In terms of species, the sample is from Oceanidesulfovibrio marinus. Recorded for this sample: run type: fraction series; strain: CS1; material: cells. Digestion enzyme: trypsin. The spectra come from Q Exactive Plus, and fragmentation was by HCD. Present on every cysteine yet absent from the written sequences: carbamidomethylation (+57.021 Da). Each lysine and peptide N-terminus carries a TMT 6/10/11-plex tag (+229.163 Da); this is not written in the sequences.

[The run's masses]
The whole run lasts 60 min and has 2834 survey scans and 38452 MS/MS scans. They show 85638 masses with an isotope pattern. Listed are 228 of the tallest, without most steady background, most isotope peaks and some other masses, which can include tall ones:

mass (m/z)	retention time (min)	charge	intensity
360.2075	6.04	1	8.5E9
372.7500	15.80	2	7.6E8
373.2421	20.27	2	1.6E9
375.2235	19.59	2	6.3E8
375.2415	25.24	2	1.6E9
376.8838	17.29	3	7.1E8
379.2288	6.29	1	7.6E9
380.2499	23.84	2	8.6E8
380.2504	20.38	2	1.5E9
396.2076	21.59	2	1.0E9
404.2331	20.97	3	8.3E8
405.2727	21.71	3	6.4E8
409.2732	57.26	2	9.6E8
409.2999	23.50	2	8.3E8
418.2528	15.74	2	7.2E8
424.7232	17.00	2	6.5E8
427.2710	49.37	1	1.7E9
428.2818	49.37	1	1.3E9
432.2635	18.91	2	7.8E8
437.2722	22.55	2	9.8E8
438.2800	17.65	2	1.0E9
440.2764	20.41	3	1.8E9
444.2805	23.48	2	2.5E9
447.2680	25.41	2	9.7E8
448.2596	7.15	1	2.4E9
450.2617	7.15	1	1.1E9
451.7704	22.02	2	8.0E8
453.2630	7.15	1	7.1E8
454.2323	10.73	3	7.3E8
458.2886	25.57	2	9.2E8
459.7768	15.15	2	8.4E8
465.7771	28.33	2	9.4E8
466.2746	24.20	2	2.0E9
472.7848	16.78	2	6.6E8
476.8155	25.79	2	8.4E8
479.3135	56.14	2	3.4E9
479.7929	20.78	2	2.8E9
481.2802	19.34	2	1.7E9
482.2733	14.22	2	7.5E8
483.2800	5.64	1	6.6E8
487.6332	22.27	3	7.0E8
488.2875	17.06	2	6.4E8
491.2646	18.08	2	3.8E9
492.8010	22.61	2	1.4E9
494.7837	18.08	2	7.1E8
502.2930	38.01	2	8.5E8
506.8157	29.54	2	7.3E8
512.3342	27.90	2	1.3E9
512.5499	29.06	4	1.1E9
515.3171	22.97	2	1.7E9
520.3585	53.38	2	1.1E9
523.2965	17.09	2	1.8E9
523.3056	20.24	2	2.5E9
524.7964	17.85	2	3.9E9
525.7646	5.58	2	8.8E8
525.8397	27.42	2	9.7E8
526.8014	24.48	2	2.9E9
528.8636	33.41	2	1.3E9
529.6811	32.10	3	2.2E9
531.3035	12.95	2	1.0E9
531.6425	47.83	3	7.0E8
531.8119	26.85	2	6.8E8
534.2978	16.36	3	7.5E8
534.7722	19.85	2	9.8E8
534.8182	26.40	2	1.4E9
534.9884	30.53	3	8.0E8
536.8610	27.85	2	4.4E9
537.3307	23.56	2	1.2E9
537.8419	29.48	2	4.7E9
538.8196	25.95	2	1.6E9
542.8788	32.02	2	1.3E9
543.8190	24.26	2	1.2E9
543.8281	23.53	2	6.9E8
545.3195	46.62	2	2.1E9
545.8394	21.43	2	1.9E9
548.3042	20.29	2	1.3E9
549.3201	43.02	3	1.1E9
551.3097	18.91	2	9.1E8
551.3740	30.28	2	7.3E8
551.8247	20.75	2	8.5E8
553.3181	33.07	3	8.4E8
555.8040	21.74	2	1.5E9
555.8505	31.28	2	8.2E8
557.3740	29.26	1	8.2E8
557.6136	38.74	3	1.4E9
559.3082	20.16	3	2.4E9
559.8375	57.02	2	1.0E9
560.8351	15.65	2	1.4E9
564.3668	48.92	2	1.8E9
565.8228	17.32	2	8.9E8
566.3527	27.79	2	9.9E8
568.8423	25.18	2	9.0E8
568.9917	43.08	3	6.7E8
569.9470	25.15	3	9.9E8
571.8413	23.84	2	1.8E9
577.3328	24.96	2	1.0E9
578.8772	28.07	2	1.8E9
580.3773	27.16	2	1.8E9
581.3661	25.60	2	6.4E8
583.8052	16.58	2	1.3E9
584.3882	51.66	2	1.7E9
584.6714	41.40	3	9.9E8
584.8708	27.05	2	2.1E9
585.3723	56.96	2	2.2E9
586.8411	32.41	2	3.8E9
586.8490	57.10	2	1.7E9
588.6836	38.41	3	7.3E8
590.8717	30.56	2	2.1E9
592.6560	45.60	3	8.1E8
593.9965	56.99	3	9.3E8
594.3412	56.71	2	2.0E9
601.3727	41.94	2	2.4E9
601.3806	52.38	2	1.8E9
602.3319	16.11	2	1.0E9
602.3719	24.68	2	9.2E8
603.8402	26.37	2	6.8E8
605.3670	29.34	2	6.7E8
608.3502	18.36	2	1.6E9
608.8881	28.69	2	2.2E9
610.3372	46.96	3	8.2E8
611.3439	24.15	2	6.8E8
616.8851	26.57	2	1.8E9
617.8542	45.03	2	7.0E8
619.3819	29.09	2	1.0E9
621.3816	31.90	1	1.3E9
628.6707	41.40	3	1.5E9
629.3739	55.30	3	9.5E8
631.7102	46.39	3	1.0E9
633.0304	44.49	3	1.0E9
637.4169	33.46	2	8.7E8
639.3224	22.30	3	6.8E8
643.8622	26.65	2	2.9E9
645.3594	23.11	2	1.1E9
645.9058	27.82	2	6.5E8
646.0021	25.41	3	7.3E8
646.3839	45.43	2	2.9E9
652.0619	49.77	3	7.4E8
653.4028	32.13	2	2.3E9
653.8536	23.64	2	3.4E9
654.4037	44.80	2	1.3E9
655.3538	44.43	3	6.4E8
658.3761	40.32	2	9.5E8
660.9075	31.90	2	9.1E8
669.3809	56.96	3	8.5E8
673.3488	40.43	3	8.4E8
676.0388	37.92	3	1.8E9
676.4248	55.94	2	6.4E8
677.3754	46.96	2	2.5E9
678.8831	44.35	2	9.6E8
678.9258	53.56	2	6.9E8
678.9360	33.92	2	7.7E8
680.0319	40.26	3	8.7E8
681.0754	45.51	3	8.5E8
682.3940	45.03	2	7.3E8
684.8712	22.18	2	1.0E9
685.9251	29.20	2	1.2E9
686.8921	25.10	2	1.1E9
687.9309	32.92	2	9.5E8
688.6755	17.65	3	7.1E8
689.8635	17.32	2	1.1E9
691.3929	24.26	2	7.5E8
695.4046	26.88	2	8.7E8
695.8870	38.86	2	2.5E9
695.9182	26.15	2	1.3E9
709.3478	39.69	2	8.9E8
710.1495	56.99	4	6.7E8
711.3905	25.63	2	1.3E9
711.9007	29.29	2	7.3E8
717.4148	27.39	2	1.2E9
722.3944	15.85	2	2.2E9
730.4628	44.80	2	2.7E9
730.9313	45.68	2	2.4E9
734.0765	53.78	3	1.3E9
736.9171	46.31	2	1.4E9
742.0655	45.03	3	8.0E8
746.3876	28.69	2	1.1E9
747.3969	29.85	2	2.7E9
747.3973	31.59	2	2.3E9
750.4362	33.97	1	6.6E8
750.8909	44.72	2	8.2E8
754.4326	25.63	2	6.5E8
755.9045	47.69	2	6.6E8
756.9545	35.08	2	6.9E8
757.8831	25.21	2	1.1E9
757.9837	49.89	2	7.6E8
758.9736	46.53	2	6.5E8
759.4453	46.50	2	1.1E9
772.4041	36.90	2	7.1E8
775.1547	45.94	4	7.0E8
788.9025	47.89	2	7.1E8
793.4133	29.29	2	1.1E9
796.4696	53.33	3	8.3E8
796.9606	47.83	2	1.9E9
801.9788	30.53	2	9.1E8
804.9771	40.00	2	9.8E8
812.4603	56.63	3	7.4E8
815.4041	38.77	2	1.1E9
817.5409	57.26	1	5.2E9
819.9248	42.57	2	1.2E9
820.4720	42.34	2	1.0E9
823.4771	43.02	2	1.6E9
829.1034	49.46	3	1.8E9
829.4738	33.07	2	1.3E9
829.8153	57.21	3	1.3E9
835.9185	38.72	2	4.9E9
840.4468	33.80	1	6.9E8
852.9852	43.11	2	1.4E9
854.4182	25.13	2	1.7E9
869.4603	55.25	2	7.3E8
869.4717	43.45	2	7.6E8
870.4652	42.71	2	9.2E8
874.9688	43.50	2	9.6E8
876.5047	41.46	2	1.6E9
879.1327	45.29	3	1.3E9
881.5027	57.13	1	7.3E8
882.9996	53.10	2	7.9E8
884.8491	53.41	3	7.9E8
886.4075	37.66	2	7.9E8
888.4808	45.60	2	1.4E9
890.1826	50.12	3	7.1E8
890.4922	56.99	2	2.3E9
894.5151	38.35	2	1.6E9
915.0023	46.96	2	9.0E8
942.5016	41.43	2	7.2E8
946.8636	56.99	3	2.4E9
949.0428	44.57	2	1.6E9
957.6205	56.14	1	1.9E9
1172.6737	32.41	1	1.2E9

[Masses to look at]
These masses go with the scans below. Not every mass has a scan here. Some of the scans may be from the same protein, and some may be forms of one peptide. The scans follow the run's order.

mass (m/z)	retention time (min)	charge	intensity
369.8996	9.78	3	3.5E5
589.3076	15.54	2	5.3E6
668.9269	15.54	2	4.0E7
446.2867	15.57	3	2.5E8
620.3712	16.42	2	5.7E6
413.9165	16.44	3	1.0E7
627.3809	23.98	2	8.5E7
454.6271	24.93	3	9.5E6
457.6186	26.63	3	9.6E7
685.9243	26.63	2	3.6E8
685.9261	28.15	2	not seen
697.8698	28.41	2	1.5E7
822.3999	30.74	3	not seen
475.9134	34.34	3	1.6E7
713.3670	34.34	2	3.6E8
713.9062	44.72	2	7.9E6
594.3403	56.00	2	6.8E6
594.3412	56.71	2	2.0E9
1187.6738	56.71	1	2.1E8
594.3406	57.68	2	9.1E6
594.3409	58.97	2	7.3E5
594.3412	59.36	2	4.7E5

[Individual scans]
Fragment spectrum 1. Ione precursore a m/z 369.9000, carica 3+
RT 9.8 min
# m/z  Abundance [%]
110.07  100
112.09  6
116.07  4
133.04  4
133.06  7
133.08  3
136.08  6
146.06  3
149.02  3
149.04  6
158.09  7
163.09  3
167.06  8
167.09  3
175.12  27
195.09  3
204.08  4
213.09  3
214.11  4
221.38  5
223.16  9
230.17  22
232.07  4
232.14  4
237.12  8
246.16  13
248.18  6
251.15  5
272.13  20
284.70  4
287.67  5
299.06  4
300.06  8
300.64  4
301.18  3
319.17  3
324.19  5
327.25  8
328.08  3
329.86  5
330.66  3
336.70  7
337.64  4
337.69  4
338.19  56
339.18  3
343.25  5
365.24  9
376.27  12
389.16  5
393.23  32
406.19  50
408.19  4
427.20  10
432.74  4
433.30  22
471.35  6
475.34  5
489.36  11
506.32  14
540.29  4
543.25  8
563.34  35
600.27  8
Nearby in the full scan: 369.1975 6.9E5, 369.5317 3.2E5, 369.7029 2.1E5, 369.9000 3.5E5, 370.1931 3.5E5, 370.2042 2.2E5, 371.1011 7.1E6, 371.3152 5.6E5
Candidate: not identified

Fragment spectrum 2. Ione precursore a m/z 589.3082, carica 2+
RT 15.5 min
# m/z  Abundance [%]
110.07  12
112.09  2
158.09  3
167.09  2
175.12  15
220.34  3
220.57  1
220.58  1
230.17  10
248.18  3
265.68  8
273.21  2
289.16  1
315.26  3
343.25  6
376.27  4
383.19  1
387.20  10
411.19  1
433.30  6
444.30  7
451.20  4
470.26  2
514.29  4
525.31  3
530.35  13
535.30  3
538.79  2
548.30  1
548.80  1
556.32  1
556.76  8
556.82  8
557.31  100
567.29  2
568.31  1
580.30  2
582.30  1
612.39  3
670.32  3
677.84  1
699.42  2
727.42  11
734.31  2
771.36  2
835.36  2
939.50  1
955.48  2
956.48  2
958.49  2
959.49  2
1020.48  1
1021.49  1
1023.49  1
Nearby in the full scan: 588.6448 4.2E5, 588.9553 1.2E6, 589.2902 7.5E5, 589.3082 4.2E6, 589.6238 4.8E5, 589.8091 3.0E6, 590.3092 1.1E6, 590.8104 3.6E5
Candidate: LTPADM[+15.9949]ER - secure, 99%
Source protein: AraC family transcriptional regulator (DQK91_18670, A0A6P1ZDI3)
Ion assignments: 175.12: y1 | 451.20: y3 | 734.31: y6 | 835.36: y7 | 343.25: b1 | 444.30: b2 | 612.39: b4 | 727.42: b5 | 158.09: y1-17 | 387.20: y3-64 | 670.32: y6-64 | 771.36: y7-64 | 939.50: b7-64 | 315.26: a1 | 699.42: a5 | 557.31: prec-64^2+ | 580.30: prec-18^2+ | 112.09: immonium R-17 | 230.17: tag ion

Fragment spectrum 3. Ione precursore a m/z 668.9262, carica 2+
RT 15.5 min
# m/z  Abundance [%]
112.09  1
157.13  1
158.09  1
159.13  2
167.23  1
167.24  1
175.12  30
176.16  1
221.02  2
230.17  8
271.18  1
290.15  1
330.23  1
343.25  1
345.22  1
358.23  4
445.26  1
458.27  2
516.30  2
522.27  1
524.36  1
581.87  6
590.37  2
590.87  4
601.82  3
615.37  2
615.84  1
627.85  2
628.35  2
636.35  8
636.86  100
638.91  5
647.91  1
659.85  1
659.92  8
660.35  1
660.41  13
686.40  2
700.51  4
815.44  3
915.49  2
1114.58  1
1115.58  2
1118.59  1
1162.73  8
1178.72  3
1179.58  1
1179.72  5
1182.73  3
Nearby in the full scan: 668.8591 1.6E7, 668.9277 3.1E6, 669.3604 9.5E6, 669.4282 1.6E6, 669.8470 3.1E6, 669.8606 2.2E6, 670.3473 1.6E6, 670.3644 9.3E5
Candidate: LKPLHDR - probable, 95%
Source protein: Co-chaperonin GroES (groES, A0A6P1ZKX3)
Ion assignments: 175.12: y1 | 290.15: y2 | 343.25: b1 | 700.51: b2 | 524.36: b5^2+ | 1162.73: b6 | 581.87: b6^2+ | 158.09: y1-17 | 659.92: prec-18^2+ | 660.41: prec-17^2+ | 112.09: immonium R-17 | 230.17: tag ion
Another precursor seems to contribute: QSAVAESM[+15.9949]LR (2+), giving 445.26: b2 | 516.30: b3 | 522.27: y4 | 615.37: b4 | 686.40: b5 | 815.44: b6

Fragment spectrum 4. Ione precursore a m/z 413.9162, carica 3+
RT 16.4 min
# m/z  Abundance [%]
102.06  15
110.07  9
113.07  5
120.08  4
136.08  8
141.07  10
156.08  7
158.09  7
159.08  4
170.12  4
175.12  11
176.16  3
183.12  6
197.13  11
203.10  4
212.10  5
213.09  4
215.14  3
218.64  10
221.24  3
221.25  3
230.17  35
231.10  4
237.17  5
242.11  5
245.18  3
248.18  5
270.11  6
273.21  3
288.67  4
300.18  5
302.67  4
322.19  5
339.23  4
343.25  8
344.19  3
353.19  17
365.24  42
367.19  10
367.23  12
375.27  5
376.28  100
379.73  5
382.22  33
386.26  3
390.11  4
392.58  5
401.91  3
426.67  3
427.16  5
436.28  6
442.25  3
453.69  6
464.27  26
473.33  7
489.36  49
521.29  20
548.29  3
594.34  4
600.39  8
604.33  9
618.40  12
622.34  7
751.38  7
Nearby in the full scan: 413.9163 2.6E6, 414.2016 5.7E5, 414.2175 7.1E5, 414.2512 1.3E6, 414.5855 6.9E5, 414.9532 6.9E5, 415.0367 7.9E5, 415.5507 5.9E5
Candidate: YAGTEIK - secure, 98%
Source protein: Co-chaperonin GroES (groES, A0A6P1ZKX3)
Ion assignments: 376.28: y1 | 489.36: y2 | 245.18: y2^2+ | 618.40: y3 | 464.27: b2 | 521.29: b3 | 622.34: b4 | 751.38: b5 | 600.39: y3-18 | 379.73: y5-18^2+ | 604.33: b4-18 | 365.24: a1 | 436.28: a2 | 594.34: a4 | 141.07: int(GT-18) | 159.08: int(GT) | 203.10: int(TE-28) | 213.09: int(TE-18) | 231.10: int(TE) | 102.06: immonium E | 136.08: immonium Y | 230.17: tag ion

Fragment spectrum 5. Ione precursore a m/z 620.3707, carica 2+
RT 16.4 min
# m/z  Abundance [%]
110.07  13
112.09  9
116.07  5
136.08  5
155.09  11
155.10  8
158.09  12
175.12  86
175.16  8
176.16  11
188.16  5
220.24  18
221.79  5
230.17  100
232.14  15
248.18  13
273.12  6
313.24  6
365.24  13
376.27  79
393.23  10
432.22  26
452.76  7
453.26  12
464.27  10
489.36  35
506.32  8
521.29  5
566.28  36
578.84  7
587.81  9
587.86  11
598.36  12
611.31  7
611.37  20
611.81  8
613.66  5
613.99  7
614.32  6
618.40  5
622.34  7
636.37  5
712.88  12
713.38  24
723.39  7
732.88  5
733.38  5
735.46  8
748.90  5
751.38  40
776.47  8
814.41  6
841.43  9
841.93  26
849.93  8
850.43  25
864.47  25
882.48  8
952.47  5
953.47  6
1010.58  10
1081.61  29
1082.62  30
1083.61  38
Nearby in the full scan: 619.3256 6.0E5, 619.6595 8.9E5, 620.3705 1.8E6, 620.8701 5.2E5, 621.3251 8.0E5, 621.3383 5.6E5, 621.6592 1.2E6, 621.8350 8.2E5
The same neutral mass as scan 4, in a different charge state and at about the same time. Recurring here: scan 4's b2, b3, b4, b5, y1, y2 and y3.
Candidate: YAGTEIK - secure, 99%
Source protein: Co-chaperonin GroES (groES, A0A6P1ZKX3)
Ion assignments: 376.27: y1 | 489.36: y2 | 618.40: y3 | 776.47: y5 | 393.23: b1 | 464.27: b2 | 521.29: b3 | 622.34: b4 | 751.38: b5 | 864.47: b6 | 733.38: b5-18 | 365.24: a1 | 723.39: a5 | 611.37: prec-18^2+ | 136.08: immonium Y | 230.17: tag ion

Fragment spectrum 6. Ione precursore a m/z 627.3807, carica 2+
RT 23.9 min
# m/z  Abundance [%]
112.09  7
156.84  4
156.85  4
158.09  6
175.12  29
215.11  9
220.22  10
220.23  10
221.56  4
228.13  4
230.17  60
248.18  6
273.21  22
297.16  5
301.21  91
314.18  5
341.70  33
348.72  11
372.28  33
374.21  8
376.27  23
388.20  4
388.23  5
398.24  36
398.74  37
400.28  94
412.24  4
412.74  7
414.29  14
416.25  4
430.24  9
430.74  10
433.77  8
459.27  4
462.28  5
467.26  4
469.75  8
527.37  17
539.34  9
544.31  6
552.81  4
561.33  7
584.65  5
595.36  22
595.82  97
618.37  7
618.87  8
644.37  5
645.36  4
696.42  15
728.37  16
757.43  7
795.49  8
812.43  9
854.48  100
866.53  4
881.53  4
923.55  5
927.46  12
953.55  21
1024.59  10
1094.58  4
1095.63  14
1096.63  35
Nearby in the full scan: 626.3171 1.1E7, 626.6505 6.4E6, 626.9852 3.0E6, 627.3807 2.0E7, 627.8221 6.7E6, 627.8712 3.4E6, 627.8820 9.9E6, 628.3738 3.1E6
Candidate: AVPAQVAGVGR - secure, 99%
Source protein: Histidinol dehydrogenase (hisD, A0ABX6NEK1)
Ion assignments: 175.12: y1 | 388.23: y4 | 459.27: y5 | 757.43: y8 | 854.48: y9 | 953.55: y10 | 301.21: b1 | 400.28: b2 | 696.42: b5 | 795.49: b6 | 866.53: b7 | 923.55: b8 | 158.09: y1-17 | 215.11: y2-17 | 314.18: y3-17 | 273.21: a1 | 372.28: a2 | 618.37: prec-18^2+ | 228.13: int(QV) | 297.16: int(PAQ) | 467.26: int(PAQVA) | 112.09: immonium R-17 | 230.17: tag ion | 618.87: prec-18^2+ M+1

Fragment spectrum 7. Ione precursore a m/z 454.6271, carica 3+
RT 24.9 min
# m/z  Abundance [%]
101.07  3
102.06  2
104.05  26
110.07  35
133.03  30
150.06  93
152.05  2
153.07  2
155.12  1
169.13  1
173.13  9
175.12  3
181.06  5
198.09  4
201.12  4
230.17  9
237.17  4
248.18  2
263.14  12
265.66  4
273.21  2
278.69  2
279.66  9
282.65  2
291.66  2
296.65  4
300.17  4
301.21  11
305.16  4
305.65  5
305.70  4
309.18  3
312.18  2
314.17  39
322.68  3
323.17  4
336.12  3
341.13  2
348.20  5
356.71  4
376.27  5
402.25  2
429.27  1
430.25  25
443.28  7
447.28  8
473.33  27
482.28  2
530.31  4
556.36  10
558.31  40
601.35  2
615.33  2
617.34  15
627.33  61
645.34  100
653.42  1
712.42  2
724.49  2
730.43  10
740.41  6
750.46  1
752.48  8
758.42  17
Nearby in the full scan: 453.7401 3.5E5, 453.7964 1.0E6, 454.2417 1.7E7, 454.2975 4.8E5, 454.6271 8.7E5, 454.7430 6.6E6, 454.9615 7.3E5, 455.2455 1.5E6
Candidate: NVIPVHPK - favoured, 70%
Source protein: CoA-binding protein (E8L03_02310, A0ABX6NB63), if the peptide is right
Ion assignments: 376.27: y1 | 473.33: y2 | 237.17: y2^2+ | 305.70: y3^2+ | 443.28: b2 | 556.36: b3 | 653.42: b4 | 752.48: b5 | 724.49: a5 | 110.07: immonium H | 230.17: tag ion

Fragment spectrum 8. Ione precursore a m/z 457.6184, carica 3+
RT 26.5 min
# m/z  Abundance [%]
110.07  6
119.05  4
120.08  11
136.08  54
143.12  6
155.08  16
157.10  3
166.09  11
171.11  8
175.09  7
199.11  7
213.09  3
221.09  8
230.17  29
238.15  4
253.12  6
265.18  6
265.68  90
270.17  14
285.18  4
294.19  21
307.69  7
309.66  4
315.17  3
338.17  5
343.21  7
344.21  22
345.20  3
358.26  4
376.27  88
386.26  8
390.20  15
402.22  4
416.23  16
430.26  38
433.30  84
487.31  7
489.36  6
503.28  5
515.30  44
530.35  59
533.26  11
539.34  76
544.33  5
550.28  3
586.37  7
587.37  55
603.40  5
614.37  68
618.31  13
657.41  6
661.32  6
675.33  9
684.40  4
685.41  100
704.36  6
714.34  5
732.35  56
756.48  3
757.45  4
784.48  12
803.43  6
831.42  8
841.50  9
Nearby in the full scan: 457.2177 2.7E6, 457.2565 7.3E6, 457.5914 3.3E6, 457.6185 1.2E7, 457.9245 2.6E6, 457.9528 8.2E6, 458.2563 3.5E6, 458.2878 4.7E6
Candidate: GEVVAVGPGK - secure, 99%
Source protein: Co-chaperonin GroES (groES, A0A6P1ZKX3)
Ion assignments: 376.27: y1 | 433.30: y2 | 530.35: y3 | 265.68: y3^2+ | 587.37: y4 | 294.19: y4^2+ | 416.23: b2 | 515.30: b3 | 614.37: b4 | 685.41: b5 | 784.48: b6 | 841.50: b7 | 358.26: y1-18 | 487.31: a3 | 586.37: a4 | 657.41: a5 | 756.48: a6 | 143.12: int(VA-28) | 155.08: int(GP) | 157.10: int(VG) | 171.11: int(VA) | 230.17: tag ion
Another precursor seems to contribute: CLDGGVYK (3+), giving 503.28: b2 | 539.34: y2 | 618.31: b3 | 675.33: b4 | 732.35: b5 | 831.42: b6

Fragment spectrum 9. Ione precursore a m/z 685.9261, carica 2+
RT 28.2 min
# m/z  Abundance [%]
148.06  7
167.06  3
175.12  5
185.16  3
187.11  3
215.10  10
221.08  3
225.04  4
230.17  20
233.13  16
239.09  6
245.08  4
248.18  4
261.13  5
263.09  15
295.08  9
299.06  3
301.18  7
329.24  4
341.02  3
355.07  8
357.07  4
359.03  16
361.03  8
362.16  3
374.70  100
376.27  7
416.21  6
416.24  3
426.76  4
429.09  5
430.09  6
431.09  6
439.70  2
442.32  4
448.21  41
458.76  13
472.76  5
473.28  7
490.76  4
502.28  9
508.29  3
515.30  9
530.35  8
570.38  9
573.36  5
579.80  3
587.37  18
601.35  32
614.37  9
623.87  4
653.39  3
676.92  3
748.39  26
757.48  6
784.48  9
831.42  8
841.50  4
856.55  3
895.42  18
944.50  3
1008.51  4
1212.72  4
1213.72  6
Same neutral mass as scan 8, at another charge, but 2 min later. Shared peaks include that scan's b2, b3, b4, b6, b7, y1, y3 and y4.
Candidate: GEVVAVGPGK - probable, 90%
Source protein: Co-chaperonin GroES (groES, A0A6P1ZKX3)
Ion assignments: 376.27: y1 | 530.35: y3 | 587.37: y4 | 757.48: y6 | 856.55: y7 | 416.24: b2 | 515.30: b3 | 614.37: b4 | 784.48: b6 | 841.50: b7 | 676.92: prec-18^2+ | 230.17: tag ion
Another precursor seems to contribute: ASNVM[+15.9949]M[+15.9949]IVDE (2+), giving 148.06: y1 | 263.09: y2 | 362.16: y3 | 502.28: b3 | 601.35: b4 | 748.39: b5 | 895.42: b6 | 1008.51: b7

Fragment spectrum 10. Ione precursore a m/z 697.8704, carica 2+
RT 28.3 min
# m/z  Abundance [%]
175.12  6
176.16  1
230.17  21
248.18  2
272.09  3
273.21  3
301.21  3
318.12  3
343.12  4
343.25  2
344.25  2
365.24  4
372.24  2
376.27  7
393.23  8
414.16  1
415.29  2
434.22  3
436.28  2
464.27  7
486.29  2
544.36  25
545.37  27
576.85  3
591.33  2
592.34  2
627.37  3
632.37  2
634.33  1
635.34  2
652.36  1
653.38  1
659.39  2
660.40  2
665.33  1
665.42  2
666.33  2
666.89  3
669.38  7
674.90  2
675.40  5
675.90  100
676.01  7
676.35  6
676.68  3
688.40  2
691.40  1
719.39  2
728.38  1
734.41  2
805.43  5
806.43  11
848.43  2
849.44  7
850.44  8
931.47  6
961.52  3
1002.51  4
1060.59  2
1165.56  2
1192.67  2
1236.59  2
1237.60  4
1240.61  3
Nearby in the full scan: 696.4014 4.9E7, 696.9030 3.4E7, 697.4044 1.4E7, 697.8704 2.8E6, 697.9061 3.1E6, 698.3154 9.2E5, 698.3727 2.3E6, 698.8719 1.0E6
Candidate: YAPSALEVCR - secure, 99%
Source protein: HTH merR-type domain-containing protein (DQK91_03845, A0A6P1ZL34)
Ion assignments: 175.12: y1 | 434.22: y3 | 676.35: y5 | 931.47: y8 | 1002.51: y9 | 393.23: b1 | 464.27: b2 | 719.39: b5 | 961.52: b7 | 1060.59: b8 | 318.12: y2-17 | 365.24: a1 | 436.28: a2 | 691.40: a5 | 230.17: tag ion

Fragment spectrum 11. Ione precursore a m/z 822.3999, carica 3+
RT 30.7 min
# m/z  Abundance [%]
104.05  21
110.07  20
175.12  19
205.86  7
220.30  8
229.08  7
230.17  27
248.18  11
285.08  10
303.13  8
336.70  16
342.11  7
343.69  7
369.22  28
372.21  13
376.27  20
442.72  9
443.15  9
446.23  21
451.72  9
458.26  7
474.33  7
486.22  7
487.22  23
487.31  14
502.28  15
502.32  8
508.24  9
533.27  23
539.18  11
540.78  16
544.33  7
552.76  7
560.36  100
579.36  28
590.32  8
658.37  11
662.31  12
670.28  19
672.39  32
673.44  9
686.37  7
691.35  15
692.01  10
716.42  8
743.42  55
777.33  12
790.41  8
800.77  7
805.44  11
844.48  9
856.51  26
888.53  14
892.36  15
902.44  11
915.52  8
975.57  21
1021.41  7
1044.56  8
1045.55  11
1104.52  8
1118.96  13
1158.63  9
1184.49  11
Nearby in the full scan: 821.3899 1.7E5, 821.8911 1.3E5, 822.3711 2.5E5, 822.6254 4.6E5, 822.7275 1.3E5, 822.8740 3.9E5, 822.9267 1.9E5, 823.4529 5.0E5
Candidate: GEQAAESMAMDAEAGAHPLPPR - probable, 90%
Source protein: HTH merR-type domain-containing protein (DQK91_03845, A0A6P1ZL34)
Ion assignments: 175.12: y1 | 369.22: y3 | 579.36: y5 | 716.42: y6 | 844.48: y8 | 915.52: y9 | 458.26: y9^2+ | 1044.56: y10 | 686.37: b5 | 902.44: b7 | 1104.52: b9 | 658.37: a5 | 104.05: immonium M | 110.07: immonium H | 230.17: tag ion

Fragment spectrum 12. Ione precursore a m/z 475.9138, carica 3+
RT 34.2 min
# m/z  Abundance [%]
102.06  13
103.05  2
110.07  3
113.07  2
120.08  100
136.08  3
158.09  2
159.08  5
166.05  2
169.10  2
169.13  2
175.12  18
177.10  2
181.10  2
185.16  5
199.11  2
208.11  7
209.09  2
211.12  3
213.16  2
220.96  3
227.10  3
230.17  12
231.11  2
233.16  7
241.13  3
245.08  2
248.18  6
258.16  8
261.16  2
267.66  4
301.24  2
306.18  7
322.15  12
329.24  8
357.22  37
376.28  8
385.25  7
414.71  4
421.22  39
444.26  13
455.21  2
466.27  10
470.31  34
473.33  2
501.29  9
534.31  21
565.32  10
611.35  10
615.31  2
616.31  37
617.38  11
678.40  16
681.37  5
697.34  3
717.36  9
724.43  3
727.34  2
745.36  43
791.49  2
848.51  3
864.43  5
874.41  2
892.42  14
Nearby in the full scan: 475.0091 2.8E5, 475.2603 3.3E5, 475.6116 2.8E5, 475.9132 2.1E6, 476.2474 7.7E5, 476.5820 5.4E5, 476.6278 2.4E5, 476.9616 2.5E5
Candidate: VDGDEFLVM[+15.9949]R - secure, 99%
Source protein: Co-chaperonin GroES (groES, A0A6P1ZKX3)
Ion assignments: 175.12: y1 | 322.15: y2 | 421.22: y3 | 211.12: y3^2+ | 534.31: y4 | 267.66: y4^2+ | 681.37: y5 | 329.24: b1 | 444.26: b2 | 501.29: b3 | 616.31: b4 | 745.36: b5 | 892.42: b6 | 158.09: y1-17 | 258.16: y2-64 | 357.22: y3-64 | 470.31: y4-64 | 617.38: y5-64 | 727.34: b5-18 | 874.41: b6-18 | 301.24: a1 | 717.36: a5 | 864.43: a6 | 185.16: int(LV-28) | 213.16: int(LV) | 233.16: int(FL-28) | 245.08: int(DE) | 261.16: int(FL) | 102.06: immonium E | 120.08: immonium F | 230.17: tag ion

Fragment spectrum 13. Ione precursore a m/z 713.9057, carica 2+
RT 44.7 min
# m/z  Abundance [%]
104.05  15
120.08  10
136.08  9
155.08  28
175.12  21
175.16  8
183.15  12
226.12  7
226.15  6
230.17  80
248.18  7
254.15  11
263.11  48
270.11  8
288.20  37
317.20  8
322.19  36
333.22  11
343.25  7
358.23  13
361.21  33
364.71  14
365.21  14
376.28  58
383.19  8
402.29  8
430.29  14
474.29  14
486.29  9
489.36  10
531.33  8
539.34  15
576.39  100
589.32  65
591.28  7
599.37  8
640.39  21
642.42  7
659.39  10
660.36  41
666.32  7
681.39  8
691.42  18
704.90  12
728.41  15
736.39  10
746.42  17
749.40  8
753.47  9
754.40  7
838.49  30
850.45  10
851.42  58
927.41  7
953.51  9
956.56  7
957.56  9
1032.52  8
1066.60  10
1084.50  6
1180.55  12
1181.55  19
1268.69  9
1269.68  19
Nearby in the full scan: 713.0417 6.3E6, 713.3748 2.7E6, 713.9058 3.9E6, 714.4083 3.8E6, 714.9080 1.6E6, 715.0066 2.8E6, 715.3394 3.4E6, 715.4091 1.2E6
Candidate: MLDFN[+0.9840]SIK - secure, 99%
Source protein: CoA-binding protein (E8L03_02310, A0ABX6NB63)
Ion assignments: 376.28: y1 | 489.36: y2 | 576.39: y3 | 691.42: y4 | 838.49: y5 | 953.51: y6 | 1066.60: y7 | 361.21: b1 | 474.29: b2 | 589.32: b3 | 736.39: b4 | 851.42: b5 | 333.22: a1 | 704.90: prec-18^2+ | 104.05: immonium M | 120.08: immonium F | 230.17: tag ion

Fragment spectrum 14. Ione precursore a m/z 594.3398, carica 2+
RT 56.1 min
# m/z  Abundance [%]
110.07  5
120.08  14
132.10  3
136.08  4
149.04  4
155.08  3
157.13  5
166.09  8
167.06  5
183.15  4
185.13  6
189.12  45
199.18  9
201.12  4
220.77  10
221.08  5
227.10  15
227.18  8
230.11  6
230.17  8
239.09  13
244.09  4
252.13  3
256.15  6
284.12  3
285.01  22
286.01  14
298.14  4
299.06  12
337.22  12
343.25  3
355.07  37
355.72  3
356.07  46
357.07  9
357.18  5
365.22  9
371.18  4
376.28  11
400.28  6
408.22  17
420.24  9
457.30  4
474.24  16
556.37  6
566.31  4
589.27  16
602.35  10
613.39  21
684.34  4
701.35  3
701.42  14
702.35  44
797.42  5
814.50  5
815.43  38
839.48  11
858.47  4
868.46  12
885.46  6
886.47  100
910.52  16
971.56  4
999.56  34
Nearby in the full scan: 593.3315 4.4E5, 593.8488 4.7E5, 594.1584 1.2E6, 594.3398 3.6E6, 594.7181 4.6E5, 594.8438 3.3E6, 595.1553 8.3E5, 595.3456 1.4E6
Candidate: EDDILAIIG - probable, 90%
Source protein: Co-chaperonin GroES (groES, A0A6P1ZKX3)
Ion assignments: 189.12: y2 | 474.24: b2 | 589.27: b3 | 702.35: b4 | 815.43: b5 | 886.47: b6 | 999.56: b7 | 684.34: b4-18 | 797.42: b5-18 | 868.46: b6-18 | 858.47: a6 | 971.56: a7 | 230.17: tag ion

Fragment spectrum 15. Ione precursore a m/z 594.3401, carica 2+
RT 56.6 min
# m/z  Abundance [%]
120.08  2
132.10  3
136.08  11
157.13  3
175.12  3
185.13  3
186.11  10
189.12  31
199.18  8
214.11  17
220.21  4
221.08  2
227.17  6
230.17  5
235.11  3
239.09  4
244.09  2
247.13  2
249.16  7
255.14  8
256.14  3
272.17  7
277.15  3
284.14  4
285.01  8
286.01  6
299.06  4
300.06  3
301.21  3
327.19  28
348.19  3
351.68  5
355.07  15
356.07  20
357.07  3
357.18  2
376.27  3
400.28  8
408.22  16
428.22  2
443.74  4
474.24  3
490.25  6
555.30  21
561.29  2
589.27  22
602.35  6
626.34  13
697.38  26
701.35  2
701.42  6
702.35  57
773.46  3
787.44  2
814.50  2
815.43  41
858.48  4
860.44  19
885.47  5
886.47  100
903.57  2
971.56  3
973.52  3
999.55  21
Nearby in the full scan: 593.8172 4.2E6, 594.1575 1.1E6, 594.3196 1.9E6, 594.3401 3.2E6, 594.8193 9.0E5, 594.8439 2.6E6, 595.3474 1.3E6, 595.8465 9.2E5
The same precursor as scan 14. Shared peaks include scan 14's b2, b3, b4, b5, b6, b7 and y2.
Candidate: EDDILAIIG - probable, 85%
Source protein: Co-chaperonin GroES (groES, A0A6P1ZKX3)
Ion assignments: 189.12: y2 | 474.24: b2 | 589.27: b3 | 702.35: b4 | 815.43: b5 | 886.47: b6 | 999.55: b7 | 787.44: a5 | 858.48: a6 | 971.56: a7 | 157.13: int(LA-28) | 185.13: int(LA) | 199.18: int(IL-28) | 227.17: int(IL) | 230.17: tag ion

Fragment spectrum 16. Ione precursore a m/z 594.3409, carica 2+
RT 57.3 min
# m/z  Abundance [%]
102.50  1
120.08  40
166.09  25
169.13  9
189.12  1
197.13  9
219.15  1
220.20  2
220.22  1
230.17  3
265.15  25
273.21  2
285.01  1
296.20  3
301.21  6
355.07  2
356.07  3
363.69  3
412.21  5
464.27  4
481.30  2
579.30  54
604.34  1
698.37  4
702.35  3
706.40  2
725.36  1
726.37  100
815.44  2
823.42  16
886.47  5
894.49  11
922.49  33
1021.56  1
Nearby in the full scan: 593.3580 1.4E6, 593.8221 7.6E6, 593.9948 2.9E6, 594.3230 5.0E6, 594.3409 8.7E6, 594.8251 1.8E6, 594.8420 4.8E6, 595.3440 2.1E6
The same precursor as scan 15. Shared peaks include that scan's b4, b5, b6 and y2.
Candidate: EDDILAIIG - favoured, 65%
Source protein: Co-chaperonin GroES (groES, A0A6P1ZKX3), if the peptide is right
Ion assignments: 189.12: y2 | 702.35: b4 | 815.44: b5 | 886.47: b6 | 230.17: tag ion

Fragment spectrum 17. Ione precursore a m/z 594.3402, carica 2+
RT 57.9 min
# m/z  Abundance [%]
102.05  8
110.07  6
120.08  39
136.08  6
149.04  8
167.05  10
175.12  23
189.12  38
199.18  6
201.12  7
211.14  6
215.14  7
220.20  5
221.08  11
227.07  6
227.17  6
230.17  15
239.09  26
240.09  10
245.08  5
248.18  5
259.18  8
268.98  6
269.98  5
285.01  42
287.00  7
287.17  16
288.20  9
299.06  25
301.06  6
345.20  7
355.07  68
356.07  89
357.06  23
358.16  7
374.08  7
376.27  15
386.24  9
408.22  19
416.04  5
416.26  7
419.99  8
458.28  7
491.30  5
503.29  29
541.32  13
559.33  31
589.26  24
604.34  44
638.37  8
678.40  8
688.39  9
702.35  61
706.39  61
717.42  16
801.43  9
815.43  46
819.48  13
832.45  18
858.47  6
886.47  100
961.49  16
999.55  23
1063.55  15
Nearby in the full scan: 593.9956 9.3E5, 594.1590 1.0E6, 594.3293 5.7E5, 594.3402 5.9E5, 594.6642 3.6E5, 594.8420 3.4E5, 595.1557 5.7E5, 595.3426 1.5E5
The same precursor as scan 15. Recurring here: scan 15's b3, b4, b5, b6, b7 and y2.
Candidate: EDDILAIIG - favoured, 75%
Source protein: Co-chaperonin GroES (groES, A0A6P1ZKX3), if the peptide is right
Ion assignments: 189.12: y2 | 589.26: b3 | 702.35: b4 | 815.43: b5 | 886.47: b6 | 999.55: b7 | 858.47: a6 | 102.05: immonium E | 230.17: tag ion
Another precursor seems to contribute: DLTFIEDLTSQIR (3+), giving 175.12: y1 | 288.20: y2 | 416.26: y3 | 458.28: b2 | 503.29: y4 | 559.33: b3 | 604.34: y5 | 706.39: b4 | 717.42: y6 | 819.48: b5 | 832.45: y7 | 961.49: y8 | 1063.55: b7

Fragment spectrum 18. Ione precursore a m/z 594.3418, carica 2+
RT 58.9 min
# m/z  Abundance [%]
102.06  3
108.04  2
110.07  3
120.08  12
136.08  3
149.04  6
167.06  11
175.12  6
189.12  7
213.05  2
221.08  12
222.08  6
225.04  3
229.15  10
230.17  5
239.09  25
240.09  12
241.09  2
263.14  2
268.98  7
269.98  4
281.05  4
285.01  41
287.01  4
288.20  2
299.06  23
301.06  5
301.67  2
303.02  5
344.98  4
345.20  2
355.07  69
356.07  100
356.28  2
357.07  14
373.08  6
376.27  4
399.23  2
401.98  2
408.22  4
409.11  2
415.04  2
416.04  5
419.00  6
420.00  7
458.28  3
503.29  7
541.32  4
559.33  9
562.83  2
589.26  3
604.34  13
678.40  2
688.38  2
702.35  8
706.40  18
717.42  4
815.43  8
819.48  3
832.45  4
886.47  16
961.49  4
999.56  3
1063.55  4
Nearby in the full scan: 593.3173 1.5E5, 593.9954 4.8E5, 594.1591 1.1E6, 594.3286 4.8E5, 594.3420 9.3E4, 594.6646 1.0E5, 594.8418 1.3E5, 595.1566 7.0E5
Same precursor as scan 15, but 2 min later. The peaks in common include that scan's b3, b4, b5, b6, b7 and y2.
Candidate: EDDILAIIG - uncertain, 60%
Source protein: Co-chaperonin GroES (groES, A0A6P1ZKX3), if the peptide is right
Ion assignments: 189.12: y2 | 589.26: b3 | 702.35: b4 | 815.43: b5 | 886.47: b6 | 999.56: b7 | 102.06: immonium E | 230.17: tag ion
Another precursor seems to contribute: DLTFIEDLTSQIR (3+), giving 175.12: y1 | 288.20: y2 | 458.28: b2 | 503.29: y4 | 559.33: b3 | 604.34: y5 | 706.40: b4 | 717.42: y6 | 819.48: b5 | 832.45: y7 | 961.49: y8 | 1063.55: b7

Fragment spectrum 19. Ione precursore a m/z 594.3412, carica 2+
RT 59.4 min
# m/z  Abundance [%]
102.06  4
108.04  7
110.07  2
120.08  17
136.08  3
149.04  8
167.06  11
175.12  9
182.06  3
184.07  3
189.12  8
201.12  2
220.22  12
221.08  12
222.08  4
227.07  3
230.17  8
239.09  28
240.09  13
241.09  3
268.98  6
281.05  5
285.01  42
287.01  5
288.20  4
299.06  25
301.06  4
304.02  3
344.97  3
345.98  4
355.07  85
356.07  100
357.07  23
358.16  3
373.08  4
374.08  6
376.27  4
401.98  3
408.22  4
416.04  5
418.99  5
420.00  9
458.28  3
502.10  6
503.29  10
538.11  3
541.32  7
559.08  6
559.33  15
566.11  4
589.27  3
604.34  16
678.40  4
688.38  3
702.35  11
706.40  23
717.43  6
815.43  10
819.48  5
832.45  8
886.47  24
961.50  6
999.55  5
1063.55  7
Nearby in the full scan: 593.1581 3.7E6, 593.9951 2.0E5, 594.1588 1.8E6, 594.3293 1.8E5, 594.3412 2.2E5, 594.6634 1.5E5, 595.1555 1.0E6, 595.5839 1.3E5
Same precursor as scan 15, but 3 min later. Recurring here: scan 15's b3, b4, b5, b6, b7 and y2.
Candidate: EDDILAIIG - uncertain, 60%
Source protein: Co-chaperonin GroES (groES, A0A6P1ZKX3), if the peptide is right
Ion assignments: 189.12: y2 | 589.27: b3 | 702.35: b4 | 815.43: b5 | 886.47: b6 | 999.55: b7 | 102.06: immonium E | 230.17: tag ion
Another precursor seems to contribute: DLTFIEDLTSQIR (3+), giving 175.12: y1 | 288.20: y2 | 458.28: b2 | 503.29: y4 | 559.33: b3 | 604.34: y5 | 706.40: b4 | 717.43: y6 | 819.48: b5 | 832.45: y7 | 961.50: y8 | 1063.55: b7

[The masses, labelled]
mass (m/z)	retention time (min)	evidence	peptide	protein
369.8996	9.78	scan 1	no label	-
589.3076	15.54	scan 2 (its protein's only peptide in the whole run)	LTPADM[+15.9949]ER	AraC family transcriptional regulator (A0A6P1ZDI3) (rests on one peptide)
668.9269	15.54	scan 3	LKPLHDR	groES
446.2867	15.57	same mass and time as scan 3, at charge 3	LKPLHDR	groES
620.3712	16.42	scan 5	YAGTEIK	groES
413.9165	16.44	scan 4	YAGTEIK	groES
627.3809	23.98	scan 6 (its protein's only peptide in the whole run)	AVPAQVAGVGR	hisD (rests on one peptide)
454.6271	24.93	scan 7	NVIPVHPK (uncertain)	CoA-binding protein (A0ABX6NB63), if the peptide is right
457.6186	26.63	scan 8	GEVVAVGPGK	groES
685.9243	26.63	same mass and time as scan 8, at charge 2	GEVVAVGPGK	groES
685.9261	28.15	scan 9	GEVVAVGPGK	groES
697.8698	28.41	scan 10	YAPSALEVCR	HTH merR-type domain-containing protein (A0A6P1ZL34)
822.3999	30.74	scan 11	GEQAAESMAMDAEAGAHPLPPR	HTH merR-type domain-containing protein (A0A6P1ZL34)
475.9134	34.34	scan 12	VDGDEFLVM[+15.9949]R	groES
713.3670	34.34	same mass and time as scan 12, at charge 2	VDGDEFLVM[+15.9949]R	groES
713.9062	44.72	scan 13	MLDFN[+0.9840]SIK	CoA-binding protein (A0ABX6NB63)
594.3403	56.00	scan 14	EDDILAIIG	groES
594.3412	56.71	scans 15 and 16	EDDILAIIG	groES
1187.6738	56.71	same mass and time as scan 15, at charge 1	EDDILAIIG	groES
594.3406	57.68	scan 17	EDDILAIIG (uncertain)	groES, if the peptide is right
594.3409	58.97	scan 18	EDDILAIIG (uncertain)	groES, if the peptide is right
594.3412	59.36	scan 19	EDDILAIIG (uncertain)	groES, if the peptide is right

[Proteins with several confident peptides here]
- Scans 3, 4, 5, 8, 9, 12, 14 and 15: 5 peptides of Co-chaperonin GroES (groES, A0A6P1ZKX3). These scans cover residues 3-9, 38-47 and 70-95 of its 95 residues. Scans 16, 17, 18 and 19 may belong here too.
- Scans 10 and 11: 2 peptides of HTH merR-type domain-containing protein (DQK91_03845, A0A6P1ZL34). These scans cover residues 44-53 and 311-332 of its 456 residues.